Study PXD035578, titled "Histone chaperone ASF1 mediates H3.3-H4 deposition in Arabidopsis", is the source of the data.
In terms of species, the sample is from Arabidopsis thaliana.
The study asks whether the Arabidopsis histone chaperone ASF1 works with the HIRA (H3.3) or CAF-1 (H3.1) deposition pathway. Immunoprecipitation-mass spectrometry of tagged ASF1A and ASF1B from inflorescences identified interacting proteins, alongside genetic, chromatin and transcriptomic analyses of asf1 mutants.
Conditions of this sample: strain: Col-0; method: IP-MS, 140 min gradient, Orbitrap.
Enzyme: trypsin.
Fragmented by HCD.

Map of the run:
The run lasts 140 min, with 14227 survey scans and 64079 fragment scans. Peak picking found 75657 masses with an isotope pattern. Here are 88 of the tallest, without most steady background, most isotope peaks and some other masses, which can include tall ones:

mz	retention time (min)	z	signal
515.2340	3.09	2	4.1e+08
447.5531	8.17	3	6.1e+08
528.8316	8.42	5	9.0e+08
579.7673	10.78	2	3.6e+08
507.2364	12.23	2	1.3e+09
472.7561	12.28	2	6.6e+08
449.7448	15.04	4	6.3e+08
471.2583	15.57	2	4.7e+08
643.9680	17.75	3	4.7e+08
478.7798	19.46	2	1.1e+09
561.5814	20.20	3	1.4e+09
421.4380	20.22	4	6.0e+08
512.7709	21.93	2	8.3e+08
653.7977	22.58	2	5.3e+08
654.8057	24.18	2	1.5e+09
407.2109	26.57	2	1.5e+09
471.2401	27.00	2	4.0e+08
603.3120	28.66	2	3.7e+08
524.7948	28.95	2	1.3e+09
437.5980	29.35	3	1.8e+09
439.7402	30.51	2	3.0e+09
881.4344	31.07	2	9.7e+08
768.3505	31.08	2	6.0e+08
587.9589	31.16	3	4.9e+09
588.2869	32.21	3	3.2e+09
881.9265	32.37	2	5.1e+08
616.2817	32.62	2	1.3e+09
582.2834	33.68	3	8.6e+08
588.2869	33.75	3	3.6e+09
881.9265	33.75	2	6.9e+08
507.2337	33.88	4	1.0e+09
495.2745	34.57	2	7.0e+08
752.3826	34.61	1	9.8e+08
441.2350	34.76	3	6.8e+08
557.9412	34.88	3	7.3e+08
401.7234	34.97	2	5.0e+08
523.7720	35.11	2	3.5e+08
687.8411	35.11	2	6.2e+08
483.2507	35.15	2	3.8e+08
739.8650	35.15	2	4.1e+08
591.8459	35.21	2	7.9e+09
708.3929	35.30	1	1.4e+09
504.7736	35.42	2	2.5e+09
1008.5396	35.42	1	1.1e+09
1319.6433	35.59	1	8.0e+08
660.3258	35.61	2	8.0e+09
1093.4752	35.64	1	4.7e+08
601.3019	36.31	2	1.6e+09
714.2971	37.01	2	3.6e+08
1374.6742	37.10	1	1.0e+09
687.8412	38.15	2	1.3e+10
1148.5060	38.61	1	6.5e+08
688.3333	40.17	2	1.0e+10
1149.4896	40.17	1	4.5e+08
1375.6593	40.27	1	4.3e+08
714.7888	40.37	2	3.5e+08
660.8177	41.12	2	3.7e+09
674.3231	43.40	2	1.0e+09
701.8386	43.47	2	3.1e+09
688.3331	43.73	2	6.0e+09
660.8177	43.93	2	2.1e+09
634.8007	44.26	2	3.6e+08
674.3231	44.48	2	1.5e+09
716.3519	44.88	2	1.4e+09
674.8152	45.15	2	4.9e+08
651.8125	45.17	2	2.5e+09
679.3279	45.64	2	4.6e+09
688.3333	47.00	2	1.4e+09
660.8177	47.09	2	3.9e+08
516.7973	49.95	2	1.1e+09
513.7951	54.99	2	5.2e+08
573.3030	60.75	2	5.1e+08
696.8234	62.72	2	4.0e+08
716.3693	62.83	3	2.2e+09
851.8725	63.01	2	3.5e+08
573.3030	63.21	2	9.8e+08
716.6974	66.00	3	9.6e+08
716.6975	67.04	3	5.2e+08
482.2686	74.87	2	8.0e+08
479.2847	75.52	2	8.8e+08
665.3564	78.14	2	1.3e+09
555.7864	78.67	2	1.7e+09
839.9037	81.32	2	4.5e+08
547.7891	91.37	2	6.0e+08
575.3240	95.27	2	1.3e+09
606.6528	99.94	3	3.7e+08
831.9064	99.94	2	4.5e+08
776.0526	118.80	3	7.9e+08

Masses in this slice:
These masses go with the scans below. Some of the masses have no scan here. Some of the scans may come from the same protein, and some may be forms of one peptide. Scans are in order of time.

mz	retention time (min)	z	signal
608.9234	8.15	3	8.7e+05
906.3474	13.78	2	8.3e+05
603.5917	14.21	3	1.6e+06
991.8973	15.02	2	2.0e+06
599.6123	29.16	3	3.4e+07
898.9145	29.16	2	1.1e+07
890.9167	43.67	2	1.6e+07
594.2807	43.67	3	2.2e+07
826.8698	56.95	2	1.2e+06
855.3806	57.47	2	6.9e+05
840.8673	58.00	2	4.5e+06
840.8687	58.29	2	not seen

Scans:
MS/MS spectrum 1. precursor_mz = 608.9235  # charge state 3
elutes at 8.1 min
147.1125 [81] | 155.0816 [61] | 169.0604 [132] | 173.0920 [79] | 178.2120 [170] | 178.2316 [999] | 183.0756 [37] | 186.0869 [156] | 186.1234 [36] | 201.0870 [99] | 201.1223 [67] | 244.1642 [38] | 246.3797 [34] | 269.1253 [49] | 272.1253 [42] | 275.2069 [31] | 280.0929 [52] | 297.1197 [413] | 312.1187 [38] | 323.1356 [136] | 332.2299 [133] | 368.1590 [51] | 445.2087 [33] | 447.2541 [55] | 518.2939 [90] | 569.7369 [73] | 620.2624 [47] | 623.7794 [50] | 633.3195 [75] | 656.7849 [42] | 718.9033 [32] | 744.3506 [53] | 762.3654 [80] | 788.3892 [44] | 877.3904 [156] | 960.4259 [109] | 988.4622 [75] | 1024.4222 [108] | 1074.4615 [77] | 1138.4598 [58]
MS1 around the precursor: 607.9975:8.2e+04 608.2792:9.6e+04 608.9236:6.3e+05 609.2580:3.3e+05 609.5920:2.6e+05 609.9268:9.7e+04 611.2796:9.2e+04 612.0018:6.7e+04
Best match: EGQAEATNM[Oxidation]DEDADGKK (99%)
Fragment assignments: 147.1125 = y1 | 169.0604 = b2-H2O | 272.1253 = int(AEA) | 275.2069 = y2 | 297.1197 = b3-H2O | 332.2299 = y3 | 368.1590 = b4-H2O | 447.2541 = y4 | 518.2939 = y5 | 569.7369 = y10(2+) | 620.2624 = y11(2+) | 633.3195 = y6 | 744.3506 = y7-H2O | 762.3654 = y7 | 877.3904 = y8 | 960.4259 = y9-CH4SO | 1024.4222 = y9 | 1074.4615 = y10-CH4SO | 1138.4598 = y10

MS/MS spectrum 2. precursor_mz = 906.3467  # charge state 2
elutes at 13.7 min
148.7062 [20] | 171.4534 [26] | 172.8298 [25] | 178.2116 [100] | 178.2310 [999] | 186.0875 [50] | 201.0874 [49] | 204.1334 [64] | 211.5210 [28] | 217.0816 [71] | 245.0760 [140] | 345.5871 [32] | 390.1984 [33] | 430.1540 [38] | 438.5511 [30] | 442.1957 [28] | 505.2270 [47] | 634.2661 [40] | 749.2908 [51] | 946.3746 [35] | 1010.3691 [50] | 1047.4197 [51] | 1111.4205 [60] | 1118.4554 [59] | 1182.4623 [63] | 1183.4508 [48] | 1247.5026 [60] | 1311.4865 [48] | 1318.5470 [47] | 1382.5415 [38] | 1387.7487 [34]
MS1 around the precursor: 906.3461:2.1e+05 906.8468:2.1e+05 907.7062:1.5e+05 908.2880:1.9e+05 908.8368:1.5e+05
Best match: DEGQAEATNM[Oxidation]DEDADGK (99%)
Fragment assignments: 204.1334 = y2 | 217.0816 = a2 | 245.0760 = b2 | 390.1984 = y4 | 430.1540 = b4 | 505.2270 = y5 | 634.2661 = y6 | 749.2908 = y7 | 946.3746 = y9-CH4SO | 1010.3691 = y9 | 1047.4197 = y10-CH4SO | 1111.4205 = y10 | 1118.4554 = y11-CH4SO | 1182.4623 = y11 | 1247.5026 = y12-CH4SO | 1311.4865 = y12 | 1382.5415 = y13

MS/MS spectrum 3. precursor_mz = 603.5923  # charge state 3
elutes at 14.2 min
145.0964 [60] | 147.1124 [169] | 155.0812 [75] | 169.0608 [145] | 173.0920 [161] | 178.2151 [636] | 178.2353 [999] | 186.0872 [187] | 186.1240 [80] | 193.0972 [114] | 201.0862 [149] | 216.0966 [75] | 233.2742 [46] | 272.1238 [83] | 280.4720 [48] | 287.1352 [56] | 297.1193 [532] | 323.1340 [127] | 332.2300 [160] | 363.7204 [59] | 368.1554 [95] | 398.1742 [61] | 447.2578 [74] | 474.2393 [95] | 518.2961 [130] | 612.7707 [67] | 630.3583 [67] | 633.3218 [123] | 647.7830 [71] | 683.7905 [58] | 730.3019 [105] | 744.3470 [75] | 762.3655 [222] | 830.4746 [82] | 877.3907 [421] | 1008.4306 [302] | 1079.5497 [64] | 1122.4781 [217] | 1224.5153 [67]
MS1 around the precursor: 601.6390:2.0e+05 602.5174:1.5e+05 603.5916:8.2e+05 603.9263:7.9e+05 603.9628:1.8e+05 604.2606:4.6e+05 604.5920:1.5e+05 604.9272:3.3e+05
Against scan 1, this peptide measures about 15.99 Da lighter. Recurring here: that scan's y1, y3, y4, y5, y6, y7 and y8. Moved by the same mass: that scan's y9 to 1008.4306, y10 to 1122.4781.
Best match: EGQAEATNMDEDADGKK (99%)
Fragment assignments: 145.0964 = int(AT-CO) | 147.1124 = y1 | 155.0812 = int(AT-H2O) | 169.0608 = b2-H2O | 173.0920 = int(AT) | 186.0872 = int(GQ) | 186.1240 = int(GK) | 201.0862 = int(AE) | 216.0966 = int(TN) | 272.1238 = int(AEA) | 287.1352 = a3 | 297.1193 = b3-H2O | 332.2300 = y3 | 368.1554 = b4-H2O | 447.2578 = y4 | 518.2961 = y5 | 633.3218 = y6 | 647.7830 = y12(2+) | 744.3470 = y7-H2O | 762.3655 = y7 | 877.3907 = y8 | 1008.4306 = y9 | 1122.4781 = y10

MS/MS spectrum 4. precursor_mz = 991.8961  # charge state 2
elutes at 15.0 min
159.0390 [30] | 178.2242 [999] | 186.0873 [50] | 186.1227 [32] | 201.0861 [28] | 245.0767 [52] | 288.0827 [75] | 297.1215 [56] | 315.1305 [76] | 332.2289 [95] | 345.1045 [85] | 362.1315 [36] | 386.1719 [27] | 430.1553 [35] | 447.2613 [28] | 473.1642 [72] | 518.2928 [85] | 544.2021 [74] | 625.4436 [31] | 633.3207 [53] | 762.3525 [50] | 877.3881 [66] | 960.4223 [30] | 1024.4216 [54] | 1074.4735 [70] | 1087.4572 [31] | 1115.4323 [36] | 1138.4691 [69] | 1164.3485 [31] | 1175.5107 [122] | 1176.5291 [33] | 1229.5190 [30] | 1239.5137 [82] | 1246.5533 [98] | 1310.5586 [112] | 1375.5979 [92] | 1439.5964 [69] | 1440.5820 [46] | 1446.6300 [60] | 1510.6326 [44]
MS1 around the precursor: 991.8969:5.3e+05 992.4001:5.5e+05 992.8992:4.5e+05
Against scan 1, the neutral mass is about 158.03 Da heavier. Shared peaks include scan 1's y3, y4, y5, y6, y8, y9 and y10.
Best match: [Carbamyl]-DEGQAEATNM[Oxidation]DEDADGKK (85%)
Fragment assignments: 159.0390 = b1 | 288.0827 = b2 | 297.1215 = int(EGQ-H2O) | 315.1305 = int(EGQ) | 332.2289 = y3 | 345.1045 = b3 | 447.2613 = y4 | 473.1642 = b4 | 518.2928 = y5 | 544.2021 = b5 | 633.3207 = y6 | 877.3881 = y8 | 960.4223 = y9-CH4SO | 1024.4216 = y9 | 1074.4735 = y10-CH4SO | 1138.4691 = y10 | 1175.5107 = y11-CH4SO | 1239.5137 = y11 | 1246.5533 = y12-CH4SO | 1310.5586 = y12 | 1375.5979 = y13-CH4SO | 1439.5964 = y13 | 1446.6300 = y14-CH4SO | 1510.6326 = y14

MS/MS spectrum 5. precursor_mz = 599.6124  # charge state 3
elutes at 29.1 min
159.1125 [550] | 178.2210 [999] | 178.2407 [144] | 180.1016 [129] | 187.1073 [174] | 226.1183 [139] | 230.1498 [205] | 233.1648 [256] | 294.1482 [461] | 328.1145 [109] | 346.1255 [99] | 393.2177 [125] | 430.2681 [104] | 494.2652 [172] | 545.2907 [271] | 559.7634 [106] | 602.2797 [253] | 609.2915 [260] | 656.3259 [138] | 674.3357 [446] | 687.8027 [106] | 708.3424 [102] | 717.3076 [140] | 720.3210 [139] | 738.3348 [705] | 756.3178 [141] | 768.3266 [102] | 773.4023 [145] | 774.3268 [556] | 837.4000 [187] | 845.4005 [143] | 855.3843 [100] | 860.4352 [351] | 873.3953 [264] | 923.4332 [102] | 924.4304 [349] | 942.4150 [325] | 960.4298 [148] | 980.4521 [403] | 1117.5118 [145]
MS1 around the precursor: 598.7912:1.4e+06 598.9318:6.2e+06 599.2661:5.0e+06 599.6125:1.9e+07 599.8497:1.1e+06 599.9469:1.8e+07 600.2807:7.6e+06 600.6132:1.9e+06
Best match: KEQTDDGVSVEDTVM[Oxidation]K (99%)
Fragment assignments: 159.1125 = int(VS-CO) | 187.1073 = int(VS) | 230.1498 = a2 | 294.1482 = y2 | 328.1145 = int(EDT-H2O) | 346.1255 = int(EDT) | 393.2177 = y3 | 430.2681 = y4-CH4SO | 494.2652 = y4 | 545.2907 = y5-CH4SO | 602.2797 = b5 | 609.2915 = y5 | 674.3357 = y6-CH4SO | 717.3076 = b6 | 720.3210 = y6-H2O | 738.3348 = y6 | 756.3178 = b7-H2O | 773.4023 = y7-CH4SO | 774.3268 = b7 | 837.4000 = y7 | 845.4005 = a8 | 855.3843 = b8-H2O | 860.4352 = y8-CH4SO | 873.3953 = b8 | 924.4304 = y8 | 942.4150 = b9-H2O | 960.4298 = b9
Another precursor seems to contribute: FLC[Carbamidomethyl]PC[Carbamidomethyl]HGSQYNAQGR (3+, m/z 598.93): 708.3424 = y6 | 923.4332 = y8 | 980.4521 = y9 | 1117.5118 = y10

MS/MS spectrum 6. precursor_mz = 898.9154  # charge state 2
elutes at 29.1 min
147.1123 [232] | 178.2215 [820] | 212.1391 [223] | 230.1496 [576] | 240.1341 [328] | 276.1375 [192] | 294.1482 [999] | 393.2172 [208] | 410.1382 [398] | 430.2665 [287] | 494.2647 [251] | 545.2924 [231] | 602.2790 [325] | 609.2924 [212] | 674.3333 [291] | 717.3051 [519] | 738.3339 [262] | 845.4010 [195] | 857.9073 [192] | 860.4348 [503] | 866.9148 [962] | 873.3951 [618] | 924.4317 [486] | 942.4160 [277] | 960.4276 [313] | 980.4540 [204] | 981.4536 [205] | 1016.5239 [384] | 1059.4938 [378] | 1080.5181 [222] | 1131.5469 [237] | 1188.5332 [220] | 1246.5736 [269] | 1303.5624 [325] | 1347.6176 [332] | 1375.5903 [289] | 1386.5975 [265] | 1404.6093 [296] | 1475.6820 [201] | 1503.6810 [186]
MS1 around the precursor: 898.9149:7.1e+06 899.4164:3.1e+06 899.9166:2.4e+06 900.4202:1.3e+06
Same neutral mass as scan 5, at another charge and at about the same time. Shared peaks include that scan's b8, b9, y2, y3, y4, y5, y6 and y8.
Best match: KEQTDDGVSVEDTVM[Oxidation]K (99%)
Fragment assignments: 147.1123 = y1 | 230.1496 = a2 | 240.1341 = b2-H2O | 276.1375 = y2-H2O | 294.1482 = y2 | 393.2172 = y3 | 430.2665 = y4-CH4SO | 494.2647 = y4 | 545.2924 = y5-CH4SO | 602.2790 = b5 | 609.2924 = y5 | 674.3333 = y6-CH4SO | 717.3051 = b6 | 738.3339 = y6 | 845.4010 = a8 | 860.4348 = y8-CH4SO | 866.9148 = precursor-CH4SO(2+) | 873.3951 = b8 | 924.4317 = y8 | 942.4160 = b9-H2O | 960.4276 = b9 | 1016.5239 = y10-CH4SO | 1059.4938 = b10 | 1080.5181 = y10 | 1131.5469 = y11-CH4SO | 1188.5332 = b11 | 1246.5736 = y12-CH4SO | 1303.5624 = b12 | 1386.5975 = b13-H2O | 1404.6093 = b13 | 1475.6820 = a14 | 1503.6810 = b14

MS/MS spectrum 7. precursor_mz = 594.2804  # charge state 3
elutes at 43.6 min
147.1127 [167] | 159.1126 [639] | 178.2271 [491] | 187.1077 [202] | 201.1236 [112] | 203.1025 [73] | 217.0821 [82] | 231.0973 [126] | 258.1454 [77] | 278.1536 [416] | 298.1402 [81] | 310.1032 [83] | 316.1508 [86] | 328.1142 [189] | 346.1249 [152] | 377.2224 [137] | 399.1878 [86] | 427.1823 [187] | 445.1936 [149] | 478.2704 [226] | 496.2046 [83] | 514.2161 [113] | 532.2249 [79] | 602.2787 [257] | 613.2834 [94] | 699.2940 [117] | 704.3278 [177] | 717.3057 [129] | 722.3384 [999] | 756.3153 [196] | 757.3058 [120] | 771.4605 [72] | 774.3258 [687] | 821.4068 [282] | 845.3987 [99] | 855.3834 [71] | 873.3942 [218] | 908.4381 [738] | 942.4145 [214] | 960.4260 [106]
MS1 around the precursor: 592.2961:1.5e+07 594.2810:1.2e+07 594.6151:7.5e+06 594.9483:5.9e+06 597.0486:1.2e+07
Relative to scan 5, this peptide measures about 16.00 Da lighter. The peaks in common include scan 5's b5, b6, b7, b8 and b9. Moved by the same mass: scan 5's y2 to 278.1536, y3 to 377.2224, y4 to 478.2704, y6 to 722.3384, y7 to 821.4068.
Best match: KEQTDDGVSVEDTVMK (99%)
Fragment assignments: 147.1127 = y1 | 159.1126 = int(VS-CO) | 187.1077 = int(VS) | 201.1236 = int(TV) | 217.0821 = int(TD) | 258.1454 = b2 | 278.1536 = y2 | 298.1402 = int(SVE-H2O) | 316.1508 = int(SVE) | 328.1142 = int(EDT-H2O) | 346.1249 = int(EDT) | 377.2224 = y3 | 445.1936 = int(VEDT) | 478.2704 = y4 | 602.2787 = b5 | 699.2940 = b6-H2O | 704.3278 = y6-H2O | 717.3057 = b6 | 722.3384 = y6 | 756.3153 = b7-H2O | 757.3058 = b7-NH3 | 774.3258 = b7 | 821.4068 = y7 | 845.3987 = a8 | 855.3834 = b8-H2O | 873.3942 = b8 | 908.4381 = y8 | 942.4145 = b9-H2O | 960.4260 = b9

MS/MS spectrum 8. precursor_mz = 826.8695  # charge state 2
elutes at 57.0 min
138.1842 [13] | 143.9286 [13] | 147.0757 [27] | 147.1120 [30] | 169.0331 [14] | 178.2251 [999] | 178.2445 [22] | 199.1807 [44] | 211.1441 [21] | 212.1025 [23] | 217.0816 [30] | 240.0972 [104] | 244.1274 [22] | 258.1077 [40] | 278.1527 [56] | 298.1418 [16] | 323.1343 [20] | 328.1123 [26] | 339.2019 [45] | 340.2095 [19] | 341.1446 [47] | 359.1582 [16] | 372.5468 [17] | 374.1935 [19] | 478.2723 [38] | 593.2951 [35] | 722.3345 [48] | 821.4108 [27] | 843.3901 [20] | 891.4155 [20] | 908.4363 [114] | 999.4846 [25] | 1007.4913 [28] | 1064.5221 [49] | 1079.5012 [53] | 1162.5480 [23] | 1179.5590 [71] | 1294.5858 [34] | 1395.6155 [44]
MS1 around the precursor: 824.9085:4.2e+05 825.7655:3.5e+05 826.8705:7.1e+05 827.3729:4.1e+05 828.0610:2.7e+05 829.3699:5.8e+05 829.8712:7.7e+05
Relative to scan 7, this peptide measures about 128.09 Da lighter. Recurring here: that scan's y1, y2, y4, y6, y7 and y8.
Best match: EQTDDGVSVEDTVMK (99%)
Fragment assignments: 147.1120 = y1 | 240.0972 = b2-H2O | 244.1274 = int(GVS) | 258.1077 = b2 | 278.1527 = y2 | 341.1446 = b3-H2O | 359.1582 = b3 | 478.2723 = y4 | 593.2951 = y5 | 722.3345 = y6 | 821.4108 = y7 | 891.4155 = y8-NH3 | 908.4363 = y8 | 1007.4913 = y9 | 1064.5221 = y10 | 1162.5480 = y11-NH3 | 1179.5590 = y11 | 1294.5858 = y12 | 1395.6155 = y13

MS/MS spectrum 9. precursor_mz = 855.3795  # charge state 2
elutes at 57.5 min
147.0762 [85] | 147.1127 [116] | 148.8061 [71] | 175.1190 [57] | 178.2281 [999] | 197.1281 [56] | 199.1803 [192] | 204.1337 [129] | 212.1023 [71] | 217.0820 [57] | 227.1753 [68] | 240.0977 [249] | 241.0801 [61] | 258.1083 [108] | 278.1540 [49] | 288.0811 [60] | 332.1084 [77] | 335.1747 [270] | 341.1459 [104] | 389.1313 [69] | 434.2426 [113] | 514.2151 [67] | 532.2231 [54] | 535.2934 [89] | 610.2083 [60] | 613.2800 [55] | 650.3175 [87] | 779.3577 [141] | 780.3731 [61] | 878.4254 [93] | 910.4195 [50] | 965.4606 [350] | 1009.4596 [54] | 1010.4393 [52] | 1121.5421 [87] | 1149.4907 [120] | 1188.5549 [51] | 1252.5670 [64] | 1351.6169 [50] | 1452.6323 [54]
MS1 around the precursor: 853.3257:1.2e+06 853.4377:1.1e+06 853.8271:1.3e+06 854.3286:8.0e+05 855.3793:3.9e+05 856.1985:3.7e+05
Best match: EQTDDGVSVEDTVM[Carbamidomethyl]K (45%) or EQTDDGVSVEDTVMK[Carbamidomethyl] (30%)
Fragment assignments (best match): 147.1127 = y1 | 217.0820 = int(TD) | 240.0977 = b2-H2O | 241.0801 = b2-NH3 | 258.1083 = b2 | 288.0811 = int(DDG) | 332.1084 = int(TDD) | 335.1747 = y2 | 341.1459 = b3-H2O | 389.1313 = int(TDDG) | 434.2426 = y3 | 535.2934 = y4 | 650.3175 = y5 | 779.3577 = y6 | 878.4254 = y7 | 965.4606 = y8 | 1121.5421 = y10 | 1351.6169 = y12

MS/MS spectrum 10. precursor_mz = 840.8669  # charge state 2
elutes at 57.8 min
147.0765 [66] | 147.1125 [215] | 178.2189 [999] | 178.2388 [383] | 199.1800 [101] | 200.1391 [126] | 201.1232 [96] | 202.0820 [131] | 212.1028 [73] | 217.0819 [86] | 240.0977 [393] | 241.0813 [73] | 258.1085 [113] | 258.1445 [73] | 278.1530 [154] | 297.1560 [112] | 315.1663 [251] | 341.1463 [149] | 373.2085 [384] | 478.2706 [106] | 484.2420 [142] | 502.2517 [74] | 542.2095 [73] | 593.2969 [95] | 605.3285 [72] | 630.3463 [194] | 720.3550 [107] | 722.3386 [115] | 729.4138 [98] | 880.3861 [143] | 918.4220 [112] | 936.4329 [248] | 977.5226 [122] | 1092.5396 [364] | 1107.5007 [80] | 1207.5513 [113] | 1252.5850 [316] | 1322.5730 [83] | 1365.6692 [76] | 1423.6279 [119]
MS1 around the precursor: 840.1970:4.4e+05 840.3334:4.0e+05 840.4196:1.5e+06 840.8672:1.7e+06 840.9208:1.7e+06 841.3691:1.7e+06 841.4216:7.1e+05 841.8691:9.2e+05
Against scan 8, the neutral mass is about 27.99 Da heavier. Recurring here: that scan's b2, y1, y2, y4, y5 and y6. Moved by the same mass: that scan's y8 to 936.4329, y11 to 1207.5513, y12 to 1322.5730, y13 to 1423.6279.
Best match: EQTDDGVS[Formyl]VEDTVMK (90%)
Fragment assignments: 147.1125 = y1 | 240.0977 = b2-H2O | 241.0813 = b2-NH3 | 258.1085 = b2 | 278.1530 = y2 | 341.1463 = b3-H2O | 478.2706 = y4 | 593.2969 = y5 | 722.3386 = y6 | 918.4220 = y8-H2O | 936.4329 = y8 | 1207.5513 = y11 | 1322.5730 = y12 | 1423.6279 = y13

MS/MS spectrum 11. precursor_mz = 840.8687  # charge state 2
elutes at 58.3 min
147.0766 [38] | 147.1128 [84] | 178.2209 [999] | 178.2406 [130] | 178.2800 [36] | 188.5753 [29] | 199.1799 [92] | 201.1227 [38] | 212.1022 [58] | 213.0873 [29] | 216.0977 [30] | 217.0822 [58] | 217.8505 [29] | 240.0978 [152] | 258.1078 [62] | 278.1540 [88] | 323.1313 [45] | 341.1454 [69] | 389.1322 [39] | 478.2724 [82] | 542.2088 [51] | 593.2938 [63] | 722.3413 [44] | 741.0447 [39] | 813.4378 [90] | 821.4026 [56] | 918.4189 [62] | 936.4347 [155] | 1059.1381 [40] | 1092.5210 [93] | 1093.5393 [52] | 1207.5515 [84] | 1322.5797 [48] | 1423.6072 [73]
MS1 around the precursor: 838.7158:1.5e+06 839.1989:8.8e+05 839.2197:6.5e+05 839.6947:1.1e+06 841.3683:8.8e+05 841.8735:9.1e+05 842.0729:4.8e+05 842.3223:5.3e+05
The same precursor as scan 10 and at about the same time. Shared peaks include scan 10's y2, y4, y5, y6, y8, y11, y12 and y13.
Best match: EQTDDGVS[Formyl]VEDTVMK (90%)
Fragment assignments: 147.1128 = y1 | 240.0978 = b2-H2O | 258.1078 = b2 | 278.1540 = y2 | 341.1454 = b3-H2O | 389.1322 = int(TDDG) | 478.2724 = y4 | 593.2938 = y5 | 722.3413 = y6 | 821.4026 = y7 | 918.4189 = y8-H2O | 936.4347 = y8 | 1092.5210 = y10 | 1207.5515 = y11 | 1322.5797 = y12 | 1423.6072 = y13

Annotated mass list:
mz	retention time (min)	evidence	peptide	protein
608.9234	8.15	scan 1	EGQAEATNM[Oxidation]DEDADGKK	DEK3
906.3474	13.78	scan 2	DEGQAEATNM[Oxidation]DEDADGK	DEK3
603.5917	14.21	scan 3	EGQAEATNMDEDADGKK	DEK3
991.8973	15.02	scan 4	[Carbamyl]-DEGQAEATNM[Oxidation]DEDADGKK	DEK3
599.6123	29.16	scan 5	KEQTDDGVSVEDTVM[Oxidation]K	DEK3
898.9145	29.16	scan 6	KEQTDDGVSVEDTVM[Oxidation]K	DEK3
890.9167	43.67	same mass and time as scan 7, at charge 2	KEQTDDGVSVEDTVMK	DEK3
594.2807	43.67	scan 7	KEQTDDGVSVEDTVMK	DEK3
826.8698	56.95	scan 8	EQTDDGVSVEDTVMK	DEK3
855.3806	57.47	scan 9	EQTDDGVSVEDTVM[Carbamidomethyl]K (only a guess)	DEK3, if the peptide is right
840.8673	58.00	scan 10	EQTDDGVS[Formyl]VEDTVMK	DEK3
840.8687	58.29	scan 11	EQTDDGVS[Formyl]VEDTVMK	DEK3

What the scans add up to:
- Scans 1, 2, 3, 4, 5, 6, 7, 8, 10 and 11: 5 peptides of DEK domain-containing chromatin-associated protein 3 (DEK3, Q9SUA1). These scans cover residues 95-127 of its 763 residues. Scan 9 may belong here too.